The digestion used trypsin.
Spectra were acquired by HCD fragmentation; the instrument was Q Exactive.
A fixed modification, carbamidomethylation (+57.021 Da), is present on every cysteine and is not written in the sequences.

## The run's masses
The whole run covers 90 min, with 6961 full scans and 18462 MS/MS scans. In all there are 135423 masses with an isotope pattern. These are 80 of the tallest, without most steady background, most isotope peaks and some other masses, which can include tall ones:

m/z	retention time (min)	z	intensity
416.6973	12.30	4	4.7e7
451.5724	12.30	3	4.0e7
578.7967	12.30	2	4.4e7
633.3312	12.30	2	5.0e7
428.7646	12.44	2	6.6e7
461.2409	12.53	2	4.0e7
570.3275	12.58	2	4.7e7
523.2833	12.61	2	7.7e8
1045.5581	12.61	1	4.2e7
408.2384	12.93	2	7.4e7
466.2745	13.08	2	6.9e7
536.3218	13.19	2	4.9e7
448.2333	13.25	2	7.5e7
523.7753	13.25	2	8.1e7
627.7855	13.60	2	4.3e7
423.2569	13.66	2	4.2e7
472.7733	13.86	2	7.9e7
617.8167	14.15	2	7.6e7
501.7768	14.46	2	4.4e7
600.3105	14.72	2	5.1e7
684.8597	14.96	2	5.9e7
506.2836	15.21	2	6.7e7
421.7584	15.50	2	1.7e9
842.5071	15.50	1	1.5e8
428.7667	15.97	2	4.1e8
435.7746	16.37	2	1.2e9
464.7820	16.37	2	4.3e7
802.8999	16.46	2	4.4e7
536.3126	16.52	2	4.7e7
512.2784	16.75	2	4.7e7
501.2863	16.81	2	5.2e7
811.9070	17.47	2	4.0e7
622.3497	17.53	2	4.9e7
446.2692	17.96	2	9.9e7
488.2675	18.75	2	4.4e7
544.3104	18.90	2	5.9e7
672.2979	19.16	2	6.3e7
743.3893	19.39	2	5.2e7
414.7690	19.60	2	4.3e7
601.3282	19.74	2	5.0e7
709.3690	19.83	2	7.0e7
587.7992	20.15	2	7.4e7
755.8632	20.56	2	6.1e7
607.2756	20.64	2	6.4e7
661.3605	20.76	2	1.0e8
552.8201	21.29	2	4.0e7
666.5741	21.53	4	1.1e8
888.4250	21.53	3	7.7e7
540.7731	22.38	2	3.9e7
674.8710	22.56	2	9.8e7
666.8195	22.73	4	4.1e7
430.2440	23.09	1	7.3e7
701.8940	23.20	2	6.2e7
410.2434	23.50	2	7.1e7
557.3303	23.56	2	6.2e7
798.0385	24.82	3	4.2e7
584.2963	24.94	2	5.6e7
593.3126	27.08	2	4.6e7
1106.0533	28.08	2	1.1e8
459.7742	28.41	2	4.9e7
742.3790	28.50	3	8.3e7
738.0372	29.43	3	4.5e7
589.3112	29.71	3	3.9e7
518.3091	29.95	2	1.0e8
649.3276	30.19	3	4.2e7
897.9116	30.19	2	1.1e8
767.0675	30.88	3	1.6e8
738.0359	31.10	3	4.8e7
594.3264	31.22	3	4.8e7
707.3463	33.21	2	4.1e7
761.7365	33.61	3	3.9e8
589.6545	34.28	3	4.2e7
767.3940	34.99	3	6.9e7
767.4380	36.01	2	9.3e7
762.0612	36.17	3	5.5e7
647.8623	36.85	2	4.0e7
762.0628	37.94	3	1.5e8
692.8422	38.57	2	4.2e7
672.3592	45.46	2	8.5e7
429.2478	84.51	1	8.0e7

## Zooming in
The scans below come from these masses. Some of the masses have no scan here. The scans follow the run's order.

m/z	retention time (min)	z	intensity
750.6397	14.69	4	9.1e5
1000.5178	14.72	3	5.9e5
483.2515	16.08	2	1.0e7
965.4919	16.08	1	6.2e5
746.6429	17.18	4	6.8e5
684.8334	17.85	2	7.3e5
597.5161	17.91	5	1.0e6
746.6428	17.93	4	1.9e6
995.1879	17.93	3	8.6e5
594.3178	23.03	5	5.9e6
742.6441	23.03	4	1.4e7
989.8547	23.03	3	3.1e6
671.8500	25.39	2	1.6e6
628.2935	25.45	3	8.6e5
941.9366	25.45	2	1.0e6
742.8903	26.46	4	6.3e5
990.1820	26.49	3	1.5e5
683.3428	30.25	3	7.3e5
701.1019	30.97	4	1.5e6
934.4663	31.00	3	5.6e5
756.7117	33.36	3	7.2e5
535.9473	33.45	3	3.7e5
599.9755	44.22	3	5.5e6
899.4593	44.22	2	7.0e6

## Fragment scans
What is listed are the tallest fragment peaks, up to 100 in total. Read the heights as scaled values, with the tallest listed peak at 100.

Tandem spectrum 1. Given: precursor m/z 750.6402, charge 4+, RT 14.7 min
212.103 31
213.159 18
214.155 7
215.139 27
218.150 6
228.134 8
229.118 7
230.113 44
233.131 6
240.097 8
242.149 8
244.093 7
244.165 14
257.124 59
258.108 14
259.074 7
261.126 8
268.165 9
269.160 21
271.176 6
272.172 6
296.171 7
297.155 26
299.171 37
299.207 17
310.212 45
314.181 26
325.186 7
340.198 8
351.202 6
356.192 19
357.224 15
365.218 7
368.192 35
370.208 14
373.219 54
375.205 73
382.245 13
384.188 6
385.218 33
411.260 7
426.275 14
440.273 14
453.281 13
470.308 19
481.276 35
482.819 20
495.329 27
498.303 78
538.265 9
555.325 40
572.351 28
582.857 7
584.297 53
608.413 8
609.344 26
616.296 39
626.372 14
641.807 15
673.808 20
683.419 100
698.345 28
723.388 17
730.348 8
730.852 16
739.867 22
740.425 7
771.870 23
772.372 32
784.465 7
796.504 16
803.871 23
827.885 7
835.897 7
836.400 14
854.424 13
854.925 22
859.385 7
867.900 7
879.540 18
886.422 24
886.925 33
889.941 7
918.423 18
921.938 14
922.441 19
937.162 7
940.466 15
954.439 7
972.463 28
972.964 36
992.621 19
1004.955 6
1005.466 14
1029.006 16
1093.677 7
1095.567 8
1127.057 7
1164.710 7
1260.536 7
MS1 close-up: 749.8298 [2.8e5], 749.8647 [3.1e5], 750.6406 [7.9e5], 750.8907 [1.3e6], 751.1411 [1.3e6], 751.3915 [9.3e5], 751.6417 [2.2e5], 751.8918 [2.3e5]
Best match: KANALGKPVITATQM(+15.99)LDSM(+15.99)QENPRPTR (99%)
Marked peaks: 242.149 = internal-ALG; 257.124 = internal-ANA; 269.160 = b(6)-H2O^2+; 296.171 = b(3)-H2O; 297.155 = b(3)-NH3; 299.171 = internal-NAL; 299.207 = internal-LGK; 310.212 = internal-PVI; 314.181 = b(3); 356.192 = y(3)-NH3; 357.224 = a(4); 368.192 = b(4)-NH3; 370.208 = internal-ANAL; 373.219 = y(3); 382.245 = internal-GKPV; 385.218 = b(4); 411.260 = internal-PVIT; 440.273 = b(9)^2+; 470.308 = a(5); 481.276 = b(5)-NH3; 498.303 = b(5); 555.325 = b(6); 582.857 = b(12)^2+; 584.297 = y(10)-CH4SO^2+; 609.344 = y(5)-NH3; 616.296 = y(10)^2+; 626.372 = y(5); 641.807 = y(11)-CH4SO^2+; 673.808 = y(11)^2+; 683.419 = b(7); 723.388 = y(6)-NH3; 730.348 = y(12)^2+; 771.870 = y(13)-CH4SO^2+; 772.372 = y(13)-CH4SO^2+ 13C; 803.871 = y(13)^2+; 835.897 = y(14)-CH4SO^2+; 836.400 = y(14)-CH4SO^2+ 13C; 859.385 = y(14)-NH3^2+; 867.900 = y(14)^2+; 879.540 = b(9); 886.422 = y(15)-CH4SO^2+; 886.925 = y(15)-CH4SO^2+ 13C; 918.423 = y(15)^2+; 992.621 = b(10); 1093.677 = b(11); 1164.710 = b(12)

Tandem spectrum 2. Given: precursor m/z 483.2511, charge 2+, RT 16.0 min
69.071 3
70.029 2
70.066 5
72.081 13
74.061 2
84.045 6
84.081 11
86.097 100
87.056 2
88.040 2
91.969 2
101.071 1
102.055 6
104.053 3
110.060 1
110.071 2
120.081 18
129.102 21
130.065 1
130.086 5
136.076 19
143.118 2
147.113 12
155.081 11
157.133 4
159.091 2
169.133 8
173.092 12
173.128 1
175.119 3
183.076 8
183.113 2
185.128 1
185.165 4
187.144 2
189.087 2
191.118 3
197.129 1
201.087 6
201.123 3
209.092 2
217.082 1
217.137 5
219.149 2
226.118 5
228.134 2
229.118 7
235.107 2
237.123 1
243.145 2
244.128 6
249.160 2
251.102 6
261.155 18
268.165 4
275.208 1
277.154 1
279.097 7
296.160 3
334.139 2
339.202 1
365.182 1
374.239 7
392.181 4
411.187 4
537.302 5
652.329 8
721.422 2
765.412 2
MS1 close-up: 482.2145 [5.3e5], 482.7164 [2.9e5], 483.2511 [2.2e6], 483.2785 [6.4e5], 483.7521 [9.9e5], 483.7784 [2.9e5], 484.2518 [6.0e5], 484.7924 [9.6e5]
Best match: EAIDYLNK (99%)
Marked peaks: 84.045 = imm. E-H2O; 84.081 = imm. K-NH3; 86.097 = imm. L/I; 87.056 = imm. N; 88.040 = imm. D; 102.055 = a(1); 129.102 = y(1)-H2O; 130.086 = y(1)-NH3; 136.076 = imm. Y; 147.113 = y(1); 157.133 = internal-AI-CO; 173.092 = a(2); 183.076 = b(2)-H2O; 185.128 = internal-AI; 201.087 = b(2); 201.123 = internal-ID-CO; 228.134 = internal-LN; 229.118 = internal-ID; 243.145 = y(2)-H2O; 244.128 = y(2)-NH3; 249.160 = internal-YL-CO; 251.102 = internal-DY-CO; 261.155 = y(2); 277.154 = internal-YL; 279.097 = internal-DY; 296.160 = b(3)-H2O; 374.239 = y(3); 392.181 = internal-IDY; 411.187 = b(4)-H2O; 537.302 = y(4); 652.329 = y(5); 765.412 = y(6)

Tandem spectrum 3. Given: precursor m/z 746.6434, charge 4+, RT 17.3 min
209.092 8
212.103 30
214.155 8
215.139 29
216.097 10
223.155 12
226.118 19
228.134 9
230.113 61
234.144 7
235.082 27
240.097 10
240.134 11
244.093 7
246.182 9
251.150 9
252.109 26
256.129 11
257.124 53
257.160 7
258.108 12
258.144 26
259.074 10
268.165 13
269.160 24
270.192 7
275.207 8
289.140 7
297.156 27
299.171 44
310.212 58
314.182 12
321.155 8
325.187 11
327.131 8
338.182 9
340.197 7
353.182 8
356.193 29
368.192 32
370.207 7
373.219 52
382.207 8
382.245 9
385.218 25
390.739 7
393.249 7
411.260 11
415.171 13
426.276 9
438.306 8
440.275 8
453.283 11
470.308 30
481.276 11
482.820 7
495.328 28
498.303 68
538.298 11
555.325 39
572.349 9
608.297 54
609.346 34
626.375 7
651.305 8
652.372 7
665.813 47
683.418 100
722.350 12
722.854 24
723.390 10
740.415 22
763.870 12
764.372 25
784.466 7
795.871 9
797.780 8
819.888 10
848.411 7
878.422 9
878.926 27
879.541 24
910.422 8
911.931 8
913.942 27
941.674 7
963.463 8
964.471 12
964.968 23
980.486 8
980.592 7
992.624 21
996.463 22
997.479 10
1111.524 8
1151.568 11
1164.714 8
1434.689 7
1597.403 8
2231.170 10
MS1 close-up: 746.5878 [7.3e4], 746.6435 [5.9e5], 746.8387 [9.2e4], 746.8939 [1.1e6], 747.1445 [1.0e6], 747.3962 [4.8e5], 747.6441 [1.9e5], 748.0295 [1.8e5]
Relative to scan 1, this peptide measures about 15.99 Da lighter. Shared peaks include that scan's b(6), b(7), b(9), b(9)^2+, b(10), b(12), y(3) and y(5). Moved by the same mass, divided by the ion's charge: scan 1's y(10)^2+ to 608.297, y(11)^2+ to 665.813, y(12)^2+ to 722.350, y(13)^2+ to 795.871, y(15)^2+ to 910.422.
Best match: KANALGKPVITATQM(+15.99)LDSMQENPRPTR (99%)
Marked peaks: 212.103 = internal-NP; 215.139 = internal-IT; 216.097 = internal-EN-CO; 230.113 = internal-TQ; 240.097 = internal-QE-H2O; 244.093 = internal-EN; 257.124 = internal-ANA; 258.108 = internal-QE; 269.160 = b(6)-H2O^2+; 297.156 = b(3)-NH3; 299.171 = internal-NAL; 310.212 = internal-PVI; 314.182 = b(3); 356.193 = y(3)-NH3; 368.192 = b(4)-NH3; 370.207 = internal-ANAL; 373.219 = y(3); 382.245 = internal-GKPV; 385.218 = b(4); 390.739 = b(8)^2+; 411.260 = internal-PVIT; 438.306 = internal-KPVI; 440.275 = b(9)^2+; 470.308 = a(5); 481.276 = b(5)-NH3; 498.303 = b(5); 538.298 = b(6)-NH3; 555.325 = b(6); 608.297 = y(10)^2+; 609.346 = y(5)-NH3; 626.375 = y(5); 665.813 = y(11)^2+; 683.418 = b(7); 722.350 = y(12)^2+; 723.390 = y(6)-NH3; 740.415 = y(6); 763.870 = y(13)-CH4SO^2+; 795.871 = y(13)^2+; 878.422 = y(15)-CH4SO^2+; 879.541 = b(9); 910.422 = y(15)^2+; 964.471 = y(17)-CH4SO^2+; 964.968 = y(17)-CH4SO^2+ 13C; 980.486 = y(8)-NH3; 992.624 = b(10); 996.463 = y(17)^2+; 1111.524 = y(9)-NH3; 1164.714 = b(12)

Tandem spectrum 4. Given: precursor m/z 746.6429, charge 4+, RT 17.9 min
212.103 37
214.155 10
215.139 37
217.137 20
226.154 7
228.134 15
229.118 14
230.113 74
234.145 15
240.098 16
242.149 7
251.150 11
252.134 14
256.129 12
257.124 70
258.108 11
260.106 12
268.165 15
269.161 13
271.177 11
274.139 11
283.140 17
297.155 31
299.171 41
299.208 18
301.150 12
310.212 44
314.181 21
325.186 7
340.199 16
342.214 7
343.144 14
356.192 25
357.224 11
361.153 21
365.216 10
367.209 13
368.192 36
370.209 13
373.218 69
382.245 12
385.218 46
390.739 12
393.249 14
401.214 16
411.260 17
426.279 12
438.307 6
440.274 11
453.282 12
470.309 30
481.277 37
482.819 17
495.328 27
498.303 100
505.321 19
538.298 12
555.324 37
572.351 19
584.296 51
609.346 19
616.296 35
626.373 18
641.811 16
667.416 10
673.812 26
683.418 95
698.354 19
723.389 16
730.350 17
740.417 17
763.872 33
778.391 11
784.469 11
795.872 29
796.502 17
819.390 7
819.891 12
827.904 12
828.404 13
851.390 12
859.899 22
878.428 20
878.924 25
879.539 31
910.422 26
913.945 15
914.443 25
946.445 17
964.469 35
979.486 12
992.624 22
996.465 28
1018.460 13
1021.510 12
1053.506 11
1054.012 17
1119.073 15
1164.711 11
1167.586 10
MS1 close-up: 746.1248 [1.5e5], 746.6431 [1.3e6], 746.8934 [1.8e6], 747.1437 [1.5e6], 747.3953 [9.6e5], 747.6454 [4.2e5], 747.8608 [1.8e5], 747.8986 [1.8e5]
Same precursor as scan 3. A modification may sit on another residue here, which would move the fragments between the two sites. The peaks in common include scan 3's b(10), b(12), y(3), y(5), y(6), y(13)^2+, y(15)^2+ and y(17)^2+.
Best match: KANALGKPVITATQMLDSM(+15.99)QENPRPTR (99%)
Marked peaks: 212.103 = internal-NP; 215.139 = internal-IT; 226.154 = internal-KP; 229.118 = internal-LD; 230.113 = internal-TQ; 240.098 = internal-QE-H2O; 242.149 = internal-ALG; 256.129 = internal-TAT-H2O; 257.124 = internal-ANA; 258.108 = internal-QE; 260.106 = internal-QM; 269.161 = b(6)-H2O^2+; 274.139 = internal-TAT; 283.140 = internal-ATQ-H2O; 297.155 = b(3)-NH3; 299.171 = internal-NAL; 299.208 = internal-LGK; 301.150 = internal-ATQ; 310.212 = internal-PVI; 314.181 = b(3); 342.214 = b(7)^2+; 343.144 = internal-TQM-H2O; 356.192 = y(3)-NH3; 357.224 = a(4); 361.153 = internal-TQM; 367.209 = b(4)-H2O; 368.192 = b(4)-NH3; 370.209 = internal-ANAL; 373.218 = y(3); 382.245 = internal-GKPV; 385.218 = b(4); 390.739 = b(8)^2+; 411.260 = internal-PVIT; 438.307 = internal-KPVI; 440.274 = b(9)^2+; 470.309 = a(5); 481.277 = b(5)-NH3; 498.303 = b(5); 538.298 = b(6)-NH3; 555.324 = b(6); 584.296 = y(10)-CH4SO^2+; 609.346 = y(5)-NH3; 616.296 = y(10)^2+; 626.373 = y(5); 641.811 = y(11)-CH4SO^2+; 673.812 = y(11)^2+; 683.418 = b(7); 698.354 = y(12)-CH4SO^2+; 723.389 = y(6)-NH3; 730.350 = y(12)^2+; 740.417 = y(6); 763.872 = y(13)-CH4SO^2+; 795.872 = y(13)^2+; 827.904 = y(14)-CH4SO^2+; 828.404 = y(14)-CH4SO^2+ 13C; 851.390 = y(14)-NH3^2+; 859.899 = y(14)^2+; 878.428 = y(15)-CH4SO^2+; 878.924 = y(15)-CH4SO^2+ 13C; 879.539 = b(9); 910.422 = y(15)^2+; 964.469 = y(17)-CH4SO^2+; 992.624 = b(10); 996.465 = y(17)^2+; 1164.711 = b(12); 1167.586 = y(10)-CH4SO

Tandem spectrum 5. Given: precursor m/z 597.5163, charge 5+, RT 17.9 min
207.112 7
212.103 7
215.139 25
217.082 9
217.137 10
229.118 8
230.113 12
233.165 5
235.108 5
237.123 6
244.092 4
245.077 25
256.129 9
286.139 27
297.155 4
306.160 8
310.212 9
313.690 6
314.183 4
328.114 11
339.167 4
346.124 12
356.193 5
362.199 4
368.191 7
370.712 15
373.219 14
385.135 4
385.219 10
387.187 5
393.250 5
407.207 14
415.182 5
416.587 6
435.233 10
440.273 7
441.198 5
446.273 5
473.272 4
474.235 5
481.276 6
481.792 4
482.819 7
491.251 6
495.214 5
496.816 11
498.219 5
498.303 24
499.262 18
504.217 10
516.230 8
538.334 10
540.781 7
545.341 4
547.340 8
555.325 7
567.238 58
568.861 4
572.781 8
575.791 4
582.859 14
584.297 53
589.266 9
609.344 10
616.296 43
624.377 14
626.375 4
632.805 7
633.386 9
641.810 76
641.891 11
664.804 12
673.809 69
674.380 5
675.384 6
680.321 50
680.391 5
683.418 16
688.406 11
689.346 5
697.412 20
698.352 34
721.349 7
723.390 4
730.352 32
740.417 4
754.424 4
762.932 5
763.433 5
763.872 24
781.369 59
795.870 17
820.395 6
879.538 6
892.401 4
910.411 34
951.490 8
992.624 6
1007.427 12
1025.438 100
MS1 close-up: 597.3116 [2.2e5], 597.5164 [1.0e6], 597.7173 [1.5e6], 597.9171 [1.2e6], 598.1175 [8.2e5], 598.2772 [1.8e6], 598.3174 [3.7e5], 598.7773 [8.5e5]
Same neutral mass as scan 3, in a different charge state. A modification may sit on another residue here, which would move the fragments between the two sites. The peaks in common include scan 3's b(7), b(9), b(9)^2+, b(10), y(3), y(5), y(6) and y(13)^2+.
Best match: KANALGKPVITATQMLDSM(+15.99)QENPRPTR (99%)
Marked peaks: 297.155 = b(3)-NH3; 310.212 = internal-PVI; 313.690 = y(5)^2+; 314.183 = b(3); 356.193 = y(3)-NH3; 362.199 = y(6)-NH3^2+; 368.191 = b(4)-NH3; 370.712 = y(6)^2+; 373.219 = y(3); 385.219 = b(4); 435.233 = y(7)^2+; 440.273 = b(9)^2+; 474.235 = internal-TQML; 481.276 = b(5)-NH3; 496.816 = b(10)^2+; 498.303 = b(5); 499.262 = y(8)^2+; 538.334 = b(11)-H2O^2+; 540.781 = y(9)-CH4SO^2+; 547.340 = b(11)^2+; 555.325 = b(6); 572.781 = y(9)^2+; 582.859 = b(12)^2+; 584.297 = y(10)-CH4SO^2+; 609.344 = y(5)-NH3; 616.296 = y(10)^2+; 624.377 = b(13)-H2O^2+; 626.375 = y(5); 633.386 = b(13)^2+; 641.810 = y(11)-CH4SO^2+; 664.804 = y(11)-H2O^2+; 673.809 = y(11)^2+; 683.418 = b(7); 688.406 = b(14)-H2O^2+; 697.412 = b(14)^2+; 698.352 = y(12)-CH4SO^2+; 721.349 = y(12)-H2O^2+; 723.390 = y(6)-NH3; 730.352 = y(12)^2+; 740.417 = y(6); 754.424 = b(15)-NH3^2+; 762.932 = b(15)^2+; 763.433 = b(15)^2+ 13C; 763.872 = y(13)-CH4SO^2+; 795.870 = y(13)^2+; 879.538 = b(9); 992.624 = b(10)

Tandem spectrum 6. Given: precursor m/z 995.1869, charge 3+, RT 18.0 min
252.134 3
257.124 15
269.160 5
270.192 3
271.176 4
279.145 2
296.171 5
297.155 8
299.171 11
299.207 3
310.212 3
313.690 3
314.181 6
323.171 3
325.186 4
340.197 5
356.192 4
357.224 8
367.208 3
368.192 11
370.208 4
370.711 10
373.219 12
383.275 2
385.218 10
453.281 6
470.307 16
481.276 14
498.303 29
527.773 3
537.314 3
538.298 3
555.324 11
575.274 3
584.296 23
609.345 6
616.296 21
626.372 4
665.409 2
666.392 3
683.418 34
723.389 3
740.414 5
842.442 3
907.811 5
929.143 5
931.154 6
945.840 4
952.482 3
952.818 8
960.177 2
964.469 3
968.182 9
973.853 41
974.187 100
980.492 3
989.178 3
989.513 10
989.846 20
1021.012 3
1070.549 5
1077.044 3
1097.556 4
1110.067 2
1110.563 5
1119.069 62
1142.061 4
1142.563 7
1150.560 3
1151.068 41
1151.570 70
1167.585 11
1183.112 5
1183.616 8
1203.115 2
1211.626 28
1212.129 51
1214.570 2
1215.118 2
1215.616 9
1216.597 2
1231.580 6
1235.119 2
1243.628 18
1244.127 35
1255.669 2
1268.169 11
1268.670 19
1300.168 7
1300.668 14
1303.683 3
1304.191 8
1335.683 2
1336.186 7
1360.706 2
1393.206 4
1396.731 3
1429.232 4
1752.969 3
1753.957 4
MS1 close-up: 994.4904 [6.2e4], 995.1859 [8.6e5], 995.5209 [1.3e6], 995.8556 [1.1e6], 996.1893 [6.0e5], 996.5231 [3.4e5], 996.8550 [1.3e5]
Same neutral mass as scan 4, in a different charge state and at about the same time. Shared peaks include scan 4's b(4), b(5), b(6), b(7), y(3), y(5), y(6) and y(10)^2+.
Best match: KANALGKPVITATQMLDSM(+15.99)QENPRPTR (90%)
Marked peaks: 257.124 = internal-ANA; 269.160 = b(6)-H2O^2+; 296.171 = b(3)-H2O; 297.155 = b(3)-NH3; 299.171 = internal-NAL; 299.207 = internal-LGK; 310.212 = internal-PVI; 313.690 = y(5)^2+; 314.181 = b(3); 356.192 = y(3)-NH3; 357.224 = a(4); 367.208 = b(4)-H2O; 368.192 = b(4)-NH3; 370.208 = internal-ANAL; 370.711 = y(6)^2+; 373.219 = y(3); 385.218 = b(4); 470.307 = a(5); 481.276 = b(5)-NH3; 498.303 = b(5); 537.314 = b(6)-H2O; 538.298 = b(6)-NH3; 555.324 = b(6); 584.296 = y(10)-CH4SO^2+; 609.345 = y(5)-NH3; 616.296 = y(10)^2+; 626.372 = y(5); 665.409 = b(7)-H2O; 666.392 = b(7)-NH3; 683.418 = b(7); 723.389 = y(6)-NH3; 740.414 = y(6); 952.482 = y(26)^3+; 952.818 = y(26)^3+ 13C; 973.853 = precursor-CH4SO^3+; 974.187 = precursor-CH4SO^3+ 13C; 980.492 = y(8)-NH3; 989.178 = precursor-H2O^3+; 989.513 = precursor-NH3^3+; 989.846 = precursor-NH3^3+ 13C; 1119.069 = y(20)-CH4SO^2+; 1142.061 = y(20)-H2O^2+; 1142.563 = y(20)-NH3^2+; 1151.068 = y(20)^2+; 1151.570 = y(20)^2+ 13C; 1167.585 = y(10)-CH4SO; 1183.112 = y(21)-CH4SO^2+; 1183.616 = y(21)-CH4SO^2+ 13C; 1211.626 = y(22)-CH4SO^2+; 1212.129 = y(22)-CH4SO^2+ 13C; 1215.118 = y(21)^2+; 1231.580 = y(10); 1235.119 = y(22)-NH3^2+; 1243.628 = y(22)^2+; 1244.127 = y(22)^2+ 13C; 1268.169 = y(23)-CH4SO^2+; 1268.670 = y(23)-CH4SO^2+ 13C; 1300.168 = y(23)^2+; 1300.668 = y(23)^2+ 13C; 1303.683 = y(24)-CH4SO^2+; 1304.191 = y(24)-CH4SO^2+ 13C; 1335.683 = y(24)^2+; 1752.969 = b(17); 1753.957 = b(17) 13C

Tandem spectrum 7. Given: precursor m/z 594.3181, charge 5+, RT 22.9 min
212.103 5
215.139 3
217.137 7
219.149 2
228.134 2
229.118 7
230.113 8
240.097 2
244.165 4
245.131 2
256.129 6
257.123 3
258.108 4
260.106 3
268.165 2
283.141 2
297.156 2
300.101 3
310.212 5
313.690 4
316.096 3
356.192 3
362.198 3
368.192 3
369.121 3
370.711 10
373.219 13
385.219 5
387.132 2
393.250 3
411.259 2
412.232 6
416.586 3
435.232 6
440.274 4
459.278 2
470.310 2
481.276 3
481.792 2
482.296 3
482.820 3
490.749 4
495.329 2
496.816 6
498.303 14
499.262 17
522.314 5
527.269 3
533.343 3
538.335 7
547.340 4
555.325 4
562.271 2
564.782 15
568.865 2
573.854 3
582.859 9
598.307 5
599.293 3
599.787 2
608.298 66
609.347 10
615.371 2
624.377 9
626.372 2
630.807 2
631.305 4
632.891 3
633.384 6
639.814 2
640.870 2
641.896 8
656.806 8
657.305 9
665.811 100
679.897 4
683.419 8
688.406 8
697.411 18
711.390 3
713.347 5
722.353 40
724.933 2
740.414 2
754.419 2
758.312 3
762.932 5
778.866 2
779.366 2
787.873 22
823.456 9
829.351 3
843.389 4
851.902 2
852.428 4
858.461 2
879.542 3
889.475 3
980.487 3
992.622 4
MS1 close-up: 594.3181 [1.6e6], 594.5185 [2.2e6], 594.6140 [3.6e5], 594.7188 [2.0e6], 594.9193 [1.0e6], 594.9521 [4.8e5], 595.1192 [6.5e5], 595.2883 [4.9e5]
Against scan 6, this peptide measures about 15.98 Da lighter. The peaks in common include scan 6's b(5), b(6), b(7), y(3), y(5), y(5)^2+, y(6) and y(6)^2+. Moved by the same mass, divided by the ion's charge: that scan's y(10)^2+ to 608.298.
Best match: KANALGKPVITATQMLDSMQENPRPTR (99%)
Marked peaks: 212.103 = internal-NP; 215.139 = internal-IT; 217.137 = internal-ML-CO; 229.118 = internal-LD; 230.113 = internal-TQ; 240.097 = internal-QE-H2O; 245.131 = internal-ML; 257.123 = internal-ANA; 258.108 = internal-QE; 260.106 = internal-QM; 297.156 = b(3)-NH3; 310.212 = internal-PVI; 313.690 = y(5)^2+; 356.192 = y(3)-NH3; 362.198 = y(6)-NH3^2+; 368.192 = b(4)-NH3; 370.711 = y(6)^2+; 373.219 = y(3); 385.219 = b(4); 411.259 = internal-PVIT; 435.232 = y(7)^2+; 440.274 = b(9)^2+; 470.310 = a(5); 481.276 = b(5)-NH3; 482.296 = internal-PVITA; 490.749 = y(8)-NH3^2+; 496.816 = b(10)^2+; 498.303 = b(5); 499.262 = y(8)^2+; 538.335 = b(11)-H2O^2+; 547.340 = b(11)^2+; 555.325 = b(6); 564.782 = y(9)^2+; 573.854 = b(12)-H2O^2+; 582.859 = b(12)^2+; 599.293 = y(10)-H2O^2+; 599.787 = y(10)-NH3^2+; 608.298 = y(10)^2+; 609.347 = y(5)-NH3; 624.377 = b(13)-H2O^2+; 626.372 = y(5); 633.384 = b(13)^2+; 656.806 = y(11)-H2O^2+; 657.305 = y(11)-H2O^2+ 13C; 665.811 = y(11)^2+; 683.419 = b(7); 688.406 = b(14)-H2O^2+; 697.411 = b(14)^2+; 713.347 = y(12)-H2O^2+; 722.353 = y(12)^2+; 740.414 = y(6); 754.419 = b(15)-NH3^2+; 762.932 = b(15)^2+; 778.866 = y(13)-H2O^2+; 779.366 = y(13)-NH3^2+; 787.873 = y(13)^2+; 843.389 = y(14)-NH3^2+; 851.902 = y(14)^2+; 852.428 = y(7)-NH3; 879.542 = b(9); 980.487 = y(8)-NH3; 992.622 = b(10)

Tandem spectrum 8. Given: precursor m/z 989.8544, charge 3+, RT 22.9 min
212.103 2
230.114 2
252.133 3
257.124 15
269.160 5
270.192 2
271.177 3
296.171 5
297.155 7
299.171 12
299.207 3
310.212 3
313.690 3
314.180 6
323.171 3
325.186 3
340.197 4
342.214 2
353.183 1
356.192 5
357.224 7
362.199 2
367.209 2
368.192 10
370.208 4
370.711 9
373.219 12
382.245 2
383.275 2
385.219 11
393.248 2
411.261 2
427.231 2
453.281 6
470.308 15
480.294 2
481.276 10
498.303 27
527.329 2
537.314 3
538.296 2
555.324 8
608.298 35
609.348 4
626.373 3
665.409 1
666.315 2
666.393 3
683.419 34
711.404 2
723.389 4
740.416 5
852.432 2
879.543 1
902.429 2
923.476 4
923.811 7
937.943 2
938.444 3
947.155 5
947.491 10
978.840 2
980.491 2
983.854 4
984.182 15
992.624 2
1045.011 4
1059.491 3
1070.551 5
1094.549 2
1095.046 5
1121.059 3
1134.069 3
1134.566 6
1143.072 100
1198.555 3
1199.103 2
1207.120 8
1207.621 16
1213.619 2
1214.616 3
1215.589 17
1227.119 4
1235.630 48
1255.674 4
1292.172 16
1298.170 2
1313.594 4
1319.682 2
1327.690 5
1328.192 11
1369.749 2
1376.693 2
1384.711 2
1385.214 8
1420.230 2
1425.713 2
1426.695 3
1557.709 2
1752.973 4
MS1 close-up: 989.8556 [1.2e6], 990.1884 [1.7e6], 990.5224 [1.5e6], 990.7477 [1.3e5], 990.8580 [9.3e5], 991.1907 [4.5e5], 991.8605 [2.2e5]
The same neutral mass as scan 7, in a different charge state and at about the same time. Recurring here: that scan's b(9), b(10), y(3), y(5), y(5)^2+, y(6), y(6)^2+ and y(10)^2+.
Best match: KANALGKPVITATQMLDSMQENPRPTR (99%)
Marked peaks: 212.103 = internal-NP; 230.114 = internal-TQ; 257.124 = internal-ANA; 269.160 = b(6)-H2O^2+; 296.171 = b(3)-H2O; 297.155 = b(3)-NH3; 299.171 = internal-NAL; 299.207 = internal-LGK; 310.212 = internal-PVI; 313.690 = y(5)^2+; 314.180 = b(3); 342.214 = b(7)^2+; 356.192 = y(3)-NH3; 357.224 = a(4); 362.199 = y(6)-NH3^2+; 367.209 = b(4)-H2O; 368.192 = b(4)-NH3; 370.208 = internal-ANAL; 370.711 = y(6)^2+; 373.219 = y(3); 382.245 = internal-GKPV; 385.219 = b(4); 411.261 = internal-PVIT; 470.308 = a(5); 480.294 = b(5)-H2O; 481.276 = b(5)-NH3; 498.303 = b(5); 527.329 = a(6); 537.314 = b(6)-H2O; 538.296 = b(6)-NH3; 555.324 = b(6); 608.298 = y(10)^2+; 609.348 = y(5)-NH3; 626.373 = y(5); 665.409 = b(7)-H2O; 666.393 = b(7)-NH3; 683.419 = b(7); 723.389 = y(6)-NH3; 740.416 = y(6); 852.432 = y(7)-NH3; 879.543 = b(9); 902.429 = y(15)^2+; 923.476 = y(25)^3+; 923.811 = y(25)^3+ 13C; 937.943 = y(16)^2+; 938.444 = y(16)^2+ 13C; 947.155 = y(26)^3+; 947.491 = y(26)^3+ 13C; 980.491 = y(8)-NH3; 983.854 = precursor-H2O^3+; 984.182 = precursor-NH3^3+; 992.624 = b(10); 1045.011 = y(18)^2+; 1094.549 = y(19)^2+; 1095.046 = y(19)^2+ 13C; 1134.069 = y(20)-H2O^2+; 1134.566 = y(20)-NH3^2+; 1143.072 = y(20)^2+; 1198.555 = y(10)-NH3; 1207.120 = y(21)^2+; 1207.621 = y(21)^2+ 13C; 1215.589 = y(10); 1227.119 = y(22)-NH3^2+; 1235.630 = y(22)^2+; 1292.172 = y(23)^2+; 1298.170 = b(24)^2+; 1313.594 = y(11)-NH3; 1327.690 = y(24)^2+; 1328.192 = y(24)^2+ 13C; 1384.711 = y(25)^2+; 1420.230 = y(26)^2+; 1557.709 = y(13)-NH3; 1752.973 = b(17)

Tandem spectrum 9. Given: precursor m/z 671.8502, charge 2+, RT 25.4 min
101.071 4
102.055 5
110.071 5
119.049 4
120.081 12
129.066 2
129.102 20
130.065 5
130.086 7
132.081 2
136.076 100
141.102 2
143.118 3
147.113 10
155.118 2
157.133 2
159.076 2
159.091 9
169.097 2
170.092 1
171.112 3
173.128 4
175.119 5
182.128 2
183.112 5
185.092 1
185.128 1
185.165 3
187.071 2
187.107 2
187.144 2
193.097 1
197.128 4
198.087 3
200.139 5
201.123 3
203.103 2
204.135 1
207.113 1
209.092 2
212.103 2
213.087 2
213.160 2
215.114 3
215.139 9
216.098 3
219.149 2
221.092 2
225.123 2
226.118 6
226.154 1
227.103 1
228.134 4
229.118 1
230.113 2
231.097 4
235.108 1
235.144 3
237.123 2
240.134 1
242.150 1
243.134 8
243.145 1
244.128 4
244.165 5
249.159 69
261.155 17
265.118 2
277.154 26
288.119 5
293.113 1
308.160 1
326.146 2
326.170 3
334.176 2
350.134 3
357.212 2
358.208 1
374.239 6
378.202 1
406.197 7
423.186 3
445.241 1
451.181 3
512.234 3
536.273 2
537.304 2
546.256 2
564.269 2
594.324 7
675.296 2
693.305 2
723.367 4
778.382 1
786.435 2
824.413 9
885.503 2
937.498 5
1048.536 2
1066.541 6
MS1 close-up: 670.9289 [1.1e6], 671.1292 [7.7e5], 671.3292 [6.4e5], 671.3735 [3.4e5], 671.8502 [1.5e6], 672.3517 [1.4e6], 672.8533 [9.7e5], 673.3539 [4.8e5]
Best match: YLELTEGYINK (99%)
Marked peaks: 102.055 = imm. E; 129.102 = y(1)-H2O; 130.086 = y(1)-NH3; 136.076 = imm. Y; 147.113 = y(1); 159.076 = internal-EG-CO; 187.071 = internal-EG; 187.144 = internal-LT-CO; 193.097 = internal-GY-CO; 197.128 = internal-LT-H2O; 200.139 = internal-IN-CO; 203.103 = internal-TE-CO; 213.087 = internal-TE-H2O; 215.139 = internal-LT; 221.092 = internal-GY; 225.123 = internal-LE-H2O; 228.134 = internal-IN; 231.097 = internal-TE; 243.134 = internal-LE; 243.145 = y(2)-H2O; 244.128 = y(2)-NH3; 249.159 = a(2); 261.155 = y(2); 277.154 = b(2); 288.119 = internal-TEG; 334.176 = internal-GYI; 350.134 = internal-EGY; 357.212 = y(3)-NH3; 374.239 = y(3); 378.202 = a(3); 406.197 = b(3); 451.181 = internal-TEGY; 537.304 = y(4); 594.324 = y(5); 723.367 = y(6); 824.413 = y(7); 937.498 = y(8); 1048.536 = y(9)-H2O; 1066.541 = y(9)

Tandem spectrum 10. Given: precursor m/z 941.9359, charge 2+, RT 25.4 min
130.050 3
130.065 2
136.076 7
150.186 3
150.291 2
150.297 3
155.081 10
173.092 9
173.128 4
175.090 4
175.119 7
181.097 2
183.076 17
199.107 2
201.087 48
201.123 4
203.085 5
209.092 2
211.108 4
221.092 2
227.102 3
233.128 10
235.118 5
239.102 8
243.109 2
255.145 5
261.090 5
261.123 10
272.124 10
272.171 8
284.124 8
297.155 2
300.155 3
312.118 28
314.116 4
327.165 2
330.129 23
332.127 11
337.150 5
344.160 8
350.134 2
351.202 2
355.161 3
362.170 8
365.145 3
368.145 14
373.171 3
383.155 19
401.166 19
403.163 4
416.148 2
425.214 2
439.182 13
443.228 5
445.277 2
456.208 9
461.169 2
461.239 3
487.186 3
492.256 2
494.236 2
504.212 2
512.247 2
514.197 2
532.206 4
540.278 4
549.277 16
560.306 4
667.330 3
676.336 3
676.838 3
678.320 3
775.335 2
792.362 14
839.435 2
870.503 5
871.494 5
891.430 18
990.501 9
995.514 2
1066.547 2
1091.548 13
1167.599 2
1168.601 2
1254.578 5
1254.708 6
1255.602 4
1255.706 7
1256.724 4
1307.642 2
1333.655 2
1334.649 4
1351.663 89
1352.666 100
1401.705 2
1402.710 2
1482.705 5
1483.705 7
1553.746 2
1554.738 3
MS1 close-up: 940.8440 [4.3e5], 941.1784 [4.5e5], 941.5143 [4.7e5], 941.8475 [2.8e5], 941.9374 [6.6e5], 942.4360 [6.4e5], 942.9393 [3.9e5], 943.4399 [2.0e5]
Best match: EAEAMPYTVVNEGGYPR (99%)
Marked peaks: 136.076 = imm. Y; 173.092 = a(2); 173.128 = internal-TV-CO; 175.090 = internal-AM-CO; 175.119 = y(1); 183.076 = b(2)-H2O; 201.087 = b(2); 201.123 = internal-TV; 203.085 = internal-AM; 221.092 = internal-GY; 233.128 = internal-PY-CO; 255.145 = y(2)-NH3; 261.123 = internal-PY; 272.124 = internal-AEA; 272.171 = y(2); 312.118 = b(3)-H2O; 314.116 = internal-EAM-H2O; 330.129 = b(3); 332.127 = internal-EAM; 344.160 = internal-PYT-H2O; 362.170 = internal-PYT; 373.171 = a(4); 383.155 = b(4)-H2O; 401.166 = b(4); 403.163 = internal-AEAM; 461.239 = internal-PYTV; 492.256 = y(4); 504.212 = a(5); 514.197 = b(5)-H2O; 532.206 = b(5); 549.277 = y(5); 560.306 = internal-PYTVV; 667.330 = y(12)-H2O^2+; 676.336 = y(12)^2+; 676.838 = y(12)^2+ 13C; 678.320 = y(6); 775.335 = y(7)-NH3; 792.362 = y(7); 891.430 = y(8); 990.501 = y(9); 1091.548 = y(10); 1333.655 = y(12)-H2O; 1351.663 = y(12); 1352.666 = y(12) 13C; 1482.705 = y(13); 1483.705 = y(13) 13C; 1553.746 = y(14); 1554.738 = y(14) 13C

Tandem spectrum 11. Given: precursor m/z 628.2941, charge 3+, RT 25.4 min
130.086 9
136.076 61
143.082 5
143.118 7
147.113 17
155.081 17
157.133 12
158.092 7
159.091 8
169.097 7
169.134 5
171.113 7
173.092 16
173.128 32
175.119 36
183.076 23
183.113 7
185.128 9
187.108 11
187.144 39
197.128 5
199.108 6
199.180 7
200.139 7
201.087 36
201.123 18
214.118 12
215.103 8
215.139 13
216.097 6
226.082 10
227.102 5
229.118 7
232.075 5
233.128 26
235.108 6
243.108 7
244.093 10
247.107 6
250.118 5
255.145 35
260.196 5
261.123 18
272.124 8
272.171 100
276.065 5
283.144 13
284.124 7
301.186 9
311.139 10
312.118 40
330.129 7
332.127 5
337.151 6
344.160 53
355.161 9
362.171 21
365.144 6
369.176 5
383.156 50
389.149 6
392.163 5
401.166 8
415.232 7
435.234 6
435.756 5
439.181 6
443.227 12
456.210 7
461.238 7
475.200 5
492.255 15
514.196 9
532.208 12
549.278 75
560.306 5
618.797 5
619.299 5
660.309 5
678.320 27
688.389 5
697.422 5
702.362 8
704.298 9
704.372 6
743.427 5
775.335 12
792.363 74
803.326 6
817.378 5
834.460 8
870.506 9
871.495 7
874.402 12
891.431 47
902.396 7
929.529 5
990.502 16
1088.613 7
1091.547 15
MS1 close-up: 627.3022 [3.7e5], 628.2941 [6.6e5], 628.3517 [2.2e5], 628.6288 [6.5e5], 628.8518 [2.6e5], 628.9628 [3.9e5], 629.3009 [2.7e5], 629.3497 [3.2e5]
The same neutral mass as scan 10, in a different charge state and at about the same time. Recurring here: that scan's y(2), y(4), y(5), y(6), y(7), y(8), y(9) and y(10).
Best match: EAEAMPYTVVNEGGYPR (99%)
Marked peaks: 136.076 = imm. Y; 158.092 = y(1)-NH3; 173.092 = a(2); 173.128 = internal-TV-CO; 175.119 = y(1); 183.076 = b(2)-H2O; 183.113 = internal-TV-H2O; 201.087 = b(2); 201.123 = internal-TV; 214.118 = internal-VN; 216.097 = internal-NE-CO; 226.082 = internal-NE-H2O; 233.128 = internal-PY-CO; 244.093 = internal-NE; 255.145 = y(2)-NH3; 261.123 = internal-PY; 272.124 = internal-AEA; 272.171 = y(2); 312.118 = b(3)-H2O; 330.129 = b(3); 332.127 = internal-EAM; 344.160 = internal-PYT-H2O; 362.171 = internal-PYT; 383.156 = b(4)-H2O; 392.163 = internal-MPY; 401.166 = b(4); 435.234 = y(3); 461.238 = internal-PYTV; 492.255 = y(4); 514.196 = b(5)-H2O; 532.208 = b(5); 549.278 = y(5); 560.306 = internal-PYTVV; 618.797 = y(11)-H2O^2+; 619.299 = y(11)-NH3^2+; 660.309 = y(6)-H2O; 678.320 = y(6); 775.335 = y(7)-NH3; 792.363 = y(7); 874.402 = y(8)-NH3; 891.431 = y(8); 990.502 = y(9); 1091.547 = y(10)

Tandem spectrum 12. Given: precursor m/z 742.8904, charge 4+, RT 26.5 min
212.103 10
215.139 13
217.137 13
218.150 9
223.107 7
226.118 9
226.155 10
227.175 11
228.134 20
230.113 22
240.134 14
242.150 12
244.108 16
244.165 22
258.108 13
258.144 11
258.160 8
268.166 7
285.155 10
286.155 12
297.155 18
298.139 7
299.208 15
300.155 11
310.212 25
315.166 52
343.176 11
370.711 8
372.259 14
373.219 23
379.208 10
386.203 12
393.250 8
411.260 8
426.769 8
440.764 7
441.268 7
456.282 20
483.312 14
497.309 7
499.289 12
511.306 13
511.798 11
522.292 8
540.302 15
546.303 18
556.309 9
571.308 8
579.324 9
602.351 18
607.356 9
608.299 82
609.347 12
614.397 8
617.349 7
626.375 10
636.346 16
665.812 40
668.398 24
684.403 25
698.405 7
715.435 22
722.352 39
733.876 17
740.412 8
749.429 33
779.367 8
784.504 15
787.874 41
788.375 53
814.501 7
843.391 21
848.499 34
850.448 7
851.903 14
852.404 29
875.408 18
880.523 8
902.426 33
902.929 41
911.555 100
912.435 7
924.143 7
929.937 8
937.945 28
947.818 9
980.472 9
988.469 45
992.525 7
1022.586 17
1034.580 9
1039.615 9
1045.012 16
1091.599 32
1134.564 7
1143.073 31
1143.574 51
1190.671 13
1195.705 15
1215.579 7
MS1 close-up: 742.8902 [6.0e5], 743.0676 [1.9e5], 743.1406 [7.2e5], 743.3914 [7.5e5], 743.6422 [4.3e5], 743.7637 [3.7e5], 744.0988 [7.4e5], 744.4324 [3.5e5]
Compared with scan 7, this peptide measures about 0.98 Da heavier. Recurring here: scan 7's y(5), y(6), y(6)^2+, y(10)^2+, y(11)^2+, y(12)^2+, y(13)^2+ and y(14)^2+. Shifted by that mass: scan 7's b(4) to 386.203, b(5) to 499.289, b(6) to 556.309, b(7) to 684.403, b(9) to 880.523.
Best match: KAN(+0.98)ALGKPVITATQMLDSMQENPRPTR (90%)
Marked peaks: 242.150 = internal-ALG; 258.108 = internal-AN(+0.98)A; 297.155 = b(3)-H2O; 298.139 = b(3)-NH3; 299.208 = internal-LGK; 300.155 = internal-N(+0.98)AL; 310.212 = internal-PVI; 315.166 = b(3); 370.711 = y(6)^2+; 373.219 = y(3); 386.203 = b(4); 411.260 = internal-PVIT; 440.764 = b(9)^2+; 441.268 = b(9)^2+ 13C; 497.309 = b(10)^2+; 499.289 = b(5); 511.306 = y(4)-H2O; 556.309 = b(6); 608.299 = y(10)^2+; 609.347 = y(5)-NH3; 626.375 = y(5); 665.812 = y(11)^2+; 684.403 = b(7); 722.352 = y(12)^2+; 740.412 = y(6); 779.367 = y(13)-NH3^2+; 787.874 = y(13)^2+; 788.375 = y(13)^2+ 13C; 843.391 = y(14)-NH3^2+; 851.903 = y(14)^2+; 880.523 = b(9); 902.426 = y(15)^2+; 902.929 = y(15)^2+ 13C; 937.945 = y(16)^2+; 988.469 = y(17)^2+; 1045.012 = y(18)^2+; 1134.564 = y(20)-NH3^2+; 1143.073 = y(20)^2+; 1143.574 = y(20)^2+ 13C; 1215.579 = y(10)

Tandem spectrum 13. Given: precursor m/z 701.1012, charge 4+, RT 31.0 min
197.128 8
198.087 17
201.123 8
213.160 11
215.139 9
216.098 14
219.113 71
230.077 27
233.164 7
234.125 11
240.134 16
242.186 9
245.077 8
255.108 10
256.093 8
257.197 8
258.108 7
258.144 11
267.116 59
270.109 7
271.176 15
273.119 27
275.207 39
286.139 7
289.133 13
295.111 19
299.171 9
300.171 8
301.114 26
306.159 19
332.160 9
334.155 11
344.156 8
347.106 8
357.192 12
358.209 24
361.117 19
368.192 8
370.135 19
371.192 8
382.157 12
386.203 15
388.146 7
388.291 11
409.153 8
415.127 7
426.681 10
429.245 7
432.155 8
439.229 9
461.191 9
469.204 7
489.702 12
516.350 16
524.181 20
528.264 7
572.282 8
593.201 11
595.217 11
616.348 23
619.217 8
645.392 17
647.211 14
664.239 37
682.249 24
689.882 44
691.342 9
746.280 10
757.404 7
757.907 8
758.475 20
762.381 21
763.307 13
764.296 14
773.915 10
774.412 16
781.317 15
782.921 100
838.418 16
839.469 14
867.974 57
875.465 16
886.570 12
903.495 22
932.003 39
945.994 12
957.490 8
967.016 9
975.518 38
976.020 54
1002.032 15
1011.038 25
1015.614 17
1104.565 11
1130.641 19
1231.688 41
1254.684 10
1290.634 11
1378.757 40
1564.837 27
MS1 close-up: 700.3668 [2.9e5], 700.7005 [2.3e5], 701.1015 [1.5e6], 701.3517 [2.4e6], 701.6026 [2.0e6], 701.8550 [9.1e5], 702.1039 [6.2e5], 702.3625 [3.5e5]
Best match: YMNDASVASGAGIWFTDEKLEQIKK (99%)
Marked peaks: 198.087 = internal-ASG-H2O; 216.098 = internal-ASG; 230.077 = internal-ND; 240.134 = internal-EK-H2O; 242.186 = internal-KL; 245.077 = internal-DE; 257.197 = y(2)-H2O; 258.108 = internal-EQ; 258.144 = internal-EK; 267.116 = a(2); 273.119 = internal-SGAG; 275.207 = y(2); 295.111 = b(2); 299.171 = internal-GAGI; 300.171 = internal-IW; 301.114 = internal-NDA; 306.159 = internal-WF-CO; 334.155 = internal-WF; 357.192 = internal-GIW; 361.117 = internal-MND; 371.192 = internal-LEQ; 388.146 = internal-NDAS; 388.291 = y(3); 409.153 = b(3); 432.155 = internal-MNDA; 516.350 = y(4); 524.181 = b(4); 595.217 = b(5); 616.348 = y(10)^2+; 645.392 = y(5); 664.239 = b(6)-H2O; 682.249 = b(6); 689.882 = y(11)^2+; 758.475 = y(6); 763.307 = b(7)-H2O; 764.296 = b(7)-NH3; 773.915 = y(12)-H2O^2+; 774.412 = y(12)-NH3^2+; 781.317 = b(7); 782.921 = y(12)^2+; 839.469 = y(13)^2+; 867.974 = y(14)^2+; 886.570 = y(7); 903.495 = y(15)^2+; 932.003 = y(16)^2+; 975.518 = y(17)^2+; 976.020 = y(17)^2+ 13C; 1002.032 = y(18)-H2O^2+; 1011.038 = y(18)^2+; 1015.614 = y(8); 1130.641 = y(9); 1231.688 = y(10); 1378.757 = y(11); 1564.837 = y(12)
Probable co-eluting peptide: VADELIAAAGVDMK, 2+, precursor 701.87. Ions: 286.139 = b(3); 528.264 = b(5); 691.342 = y(7); 762.381 = y(8); 875.465 = y(9)

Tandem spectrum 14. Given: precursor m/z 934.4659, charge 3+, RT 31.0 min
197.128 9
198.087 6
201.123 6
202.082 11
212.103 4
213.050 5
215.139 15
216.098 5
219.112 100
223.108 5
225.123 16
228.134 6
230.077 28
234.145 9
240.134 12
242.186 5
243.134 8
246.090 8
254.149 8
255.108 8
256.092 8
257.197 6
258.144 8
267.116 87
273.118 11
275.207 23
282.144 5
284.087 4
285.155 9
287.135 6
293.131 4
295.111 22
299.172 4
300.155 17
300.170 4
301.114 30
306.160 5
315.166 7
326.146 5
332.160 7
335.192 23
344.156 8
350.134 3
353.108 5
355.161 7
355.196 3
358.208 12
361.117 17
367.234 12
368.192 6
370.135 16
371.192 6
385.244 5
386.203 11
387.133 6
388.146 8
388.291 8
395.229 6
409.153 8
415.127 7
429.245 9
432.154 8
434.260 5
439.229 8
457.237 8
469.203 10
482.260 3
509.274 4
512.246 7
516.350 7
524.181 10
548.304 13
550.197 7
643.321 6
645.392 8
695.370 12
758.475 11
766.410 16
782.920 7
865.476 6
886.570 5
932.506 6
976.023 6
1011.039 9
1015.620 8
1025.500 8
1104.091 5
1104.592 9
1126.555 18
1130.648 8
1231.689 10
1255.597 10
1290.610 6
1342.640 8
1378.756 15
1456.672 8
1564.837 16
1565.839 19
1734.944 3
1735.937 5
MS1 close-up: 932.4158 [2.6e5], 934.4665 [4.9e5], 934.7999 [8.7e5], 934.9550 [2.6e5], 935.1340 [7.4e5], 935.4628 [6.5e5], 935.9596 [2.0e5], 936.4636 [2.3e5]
Same neutral mass as scan 13, at another charge and at about the same time. Recurring here: scan 13's y(7), y(8), y(9), y(10), y(11), y(12), y(12)^2+ and y(18)^2+.
Best match: YMNDASVASGAGIWFTDEKLEQIKK (99%)
Marked peaks: 198.087 = internal-ASG-H2O; 216.098 = internal-ASG; 240.134 = internal-ASV-H2O; 257.197 = y(2)-H2O; 258.144 = internal-ASV; 267.116 = a(2); 273.118 = internal-SGAG; 275.207 = y(2); 287.135 = internal-ASGA; 295.111 = b(2); 299.172 = internal-GAGI; 301.114 = internal-NDA; 315.166 = internal-VASG; 361.117 = internal-MND; 371.192 = internal-LEQ; 388.146 = internal-NDAS; 388.291 = y(3); 409.153 = b(3); 432.154 = internal-MNDA; 516.350 = y(4); 524.181 = b(4); 645.392 = y(5); 758.475 = y(6); 782.920 = y(12)^2+; 886.570 = y(7); 1011.039 = y(18)^2+; 1015.620 = y(8); 1104.091 = y(20)^2+; 1104.592 = y(20)^2+ 13C; 1130.648 = y(9); 1231.689 = y(10); 1378.756 = y(11); 1564.837 = y(12); 1565.839 = y(12) 13C; 1734.944 = y(14); 1735.937 = y(14) 13C
Probable co-eluting peptide: ELGLNSETCVAFNVTSK, 2+, precursor 934.96. Ions: 234.145 = y(2); 243.134 = b(2); 300.155 = b(3); 335.192 = y(3); 434.260 = y(4); 548.304 = y(5); 695.370 = y(6); 766.410 = y(7); 865.476 = y(8); 1126.555 = y(10); 1255.597 = y(11); 1456.672 = y(13)

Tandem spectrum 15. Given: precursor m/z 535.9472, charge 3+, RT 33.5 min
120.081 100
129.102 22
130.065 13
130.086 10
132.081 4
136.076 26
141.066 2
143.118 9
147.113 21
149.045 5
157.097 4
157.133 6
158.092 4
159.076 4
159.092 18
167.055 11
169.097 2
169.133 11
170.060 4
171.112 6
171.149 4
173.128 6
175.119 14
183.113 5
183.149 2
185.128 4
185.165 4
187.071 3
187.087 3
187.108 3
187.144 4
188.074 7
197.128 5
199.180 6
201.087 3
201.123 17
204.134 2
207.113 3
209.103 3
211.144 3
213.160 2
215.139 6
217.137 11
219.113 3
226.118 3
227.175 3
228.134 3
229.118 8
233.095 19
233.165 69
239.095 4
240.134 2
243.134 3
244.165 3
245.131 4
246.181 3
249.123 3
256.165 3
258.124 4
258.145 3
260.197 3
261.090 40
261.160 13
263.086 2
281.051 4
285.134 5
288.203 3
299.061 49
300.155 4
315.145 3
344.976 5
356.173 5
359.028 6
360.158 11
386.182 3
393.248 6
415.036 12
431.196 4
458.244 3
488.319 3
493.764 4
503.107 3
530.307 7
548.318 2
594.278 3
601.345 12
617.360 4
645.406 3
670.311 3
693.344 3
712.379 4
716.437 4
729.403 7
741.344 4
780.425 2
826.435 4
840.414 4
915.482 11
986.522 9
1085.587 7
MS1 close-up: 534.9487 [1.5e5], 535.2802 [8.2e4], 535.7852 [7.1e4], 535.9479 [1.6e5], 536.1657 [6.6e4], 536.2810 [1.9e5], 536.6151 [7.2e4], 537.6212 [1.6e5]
Best match: FIMEVAWQAHFVK (99%)
Marked peaks: 120.081 = imm. F; 129.102 = y(1)-H2O; 130.086 = y(1)-NH3; 147.113 = y(1); 159.092 = imm. W; 197.128 = y(3)^2+; 233.165 = a(2); 246.181 = y(2); 261.160 = b(2); 300.155 = internal-EVA; 356.173 = internal-AHF; 360.158 = internal-MEV; 386.182 = internal-AWQ; 393.248 = y(3); 431.196 = internal-MEVA; 458.244 = y(7)^2+; 493.764 = y(8)^2+; 530.307 = y(4); 601.345 = y(5); 712.379 = y(6)-NH3; 729.403 = y(6); 915.482 = y(7); 986.522 = y(8); 1085.587 = y(9)

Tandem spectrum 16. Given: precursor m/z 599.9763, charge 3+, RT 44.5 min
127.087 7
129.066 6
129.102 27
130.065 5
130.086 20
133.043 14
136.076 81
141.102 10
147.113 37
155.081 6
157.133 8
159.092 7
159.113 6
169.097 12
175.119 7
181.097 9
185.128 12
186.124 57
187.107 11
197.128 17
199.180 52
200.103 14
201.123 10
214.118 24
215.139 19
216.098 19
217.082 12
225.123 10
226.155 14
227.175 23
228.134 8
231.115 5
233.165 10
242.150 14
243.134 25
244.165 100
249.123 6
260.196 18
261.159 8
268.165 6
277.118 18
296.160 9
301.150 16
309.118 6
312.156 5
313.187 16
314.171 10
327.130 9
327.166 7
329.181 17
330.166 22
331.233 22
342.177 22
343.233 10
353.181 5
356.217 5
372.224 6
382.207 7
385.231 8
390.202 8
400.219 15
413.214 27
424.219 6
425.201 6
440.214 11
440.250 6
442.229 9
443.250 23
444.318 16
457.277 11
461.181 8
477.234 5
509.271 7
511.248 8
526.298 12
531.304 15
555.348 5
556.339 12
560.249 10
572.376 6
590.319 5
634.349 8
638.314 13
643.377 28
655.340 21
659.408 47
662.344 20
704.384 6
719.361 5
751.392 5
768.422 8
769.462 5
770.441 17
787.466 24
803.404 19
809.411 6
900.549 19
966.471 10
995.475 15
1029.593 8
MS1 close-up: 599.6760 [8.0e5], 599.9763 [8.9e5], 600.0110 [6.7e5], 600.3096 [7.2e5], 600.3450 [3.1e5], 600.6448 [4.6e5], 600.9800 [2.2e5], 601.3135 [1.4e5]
Best match: RFVQMFADVVMMVPK (90%)
Marked peaks: 129.102 = y(1)-H2O; 130.086 = y(1)-NH3; 147.113 = y(1); 226.155 = y(2)-H2O; 244.165 = y(2); 343.233 = y(3); 385.231 = b(3)-H2O; 531.304 = b(4); 634.349 = a(5); 662.344 = b(5); 704.384 = y(6); 809.411 = b(6); 995.475 = b(8)
Probable co-eluting peptide: NVQALEIELQSQLALK, 3+, precursor 599.68. Ions: 214.118 = b(2); 260.196 = y(2); 331.233 = y(3); 342.177 = b(3); 413.214 = b(4); 444.318 = y(4); 526.298 = b(5); 572.376 = y(5); 655.340 = b(6); 659.408 = y(6); 768.422 = b(7); 787.466 = y(7); 900.549 = y(8); 1029.593 = y(9)

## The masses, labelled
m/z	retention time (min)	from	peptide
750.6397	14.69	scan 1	KANALGKPVITATQM(+15.99)LDSM(+15.99)QENPRPTR
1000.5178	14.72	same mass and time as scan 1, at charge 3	KANALGKPVITATQM(+15.99)LDSM(+15.99)QENPRPTR
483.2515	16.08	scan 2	EAIDYLNK
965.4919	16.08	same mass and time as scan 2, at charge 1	EAIDYLNK
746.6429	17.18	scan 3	KANALGKPVITATQM(+15.99)LDSMQENPRPTR
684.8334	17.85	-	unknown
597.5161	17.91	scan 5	KANALGKPVITATQMLDSM(+15.99)QENPRPTR
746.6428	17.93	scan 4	KANALGKPVITATQMLDSM(+15.99)QENPRPTR
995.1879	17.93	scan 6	KANALGKPVITATQMLDSM(+15.99)QENPRPTR
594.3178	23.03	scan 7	KANALGKPVITATQMLDSMQENPRPTR
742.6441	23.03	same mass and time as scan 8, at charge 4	KANALGKPVITATQMLDSMQENPRPTR
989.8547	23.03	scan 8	KANALGKPVITATQMLDSMQENPRPTR
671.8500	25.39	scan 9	YLELTEGYINK
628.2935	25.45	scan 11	EAEAMPYTVVNEGGYPR
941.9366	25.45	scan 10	EAEAMPYTVVNEGGYPR
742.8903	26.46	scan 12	KAN(+0.98)ALGKPVITATQMLDSMQENPRPTR
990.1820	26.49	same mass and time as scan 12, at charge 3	KAN(+0.98)ALGKPVITATQMLDSMQENPRPTR
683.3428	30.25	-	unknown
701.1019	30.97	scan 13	YMNDASVASGAGIWFTDEKLEQIKK
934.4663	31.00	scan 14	YMNDASVASGAGIWFTDEKLEQIKK
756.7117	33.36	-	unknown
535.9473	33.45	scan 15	FIMEVAWQAHFVK
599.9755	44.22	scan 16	RFVQMFADVVMMVPK
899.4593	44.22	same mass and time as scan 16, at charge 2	RFVQMFADVVMMVPK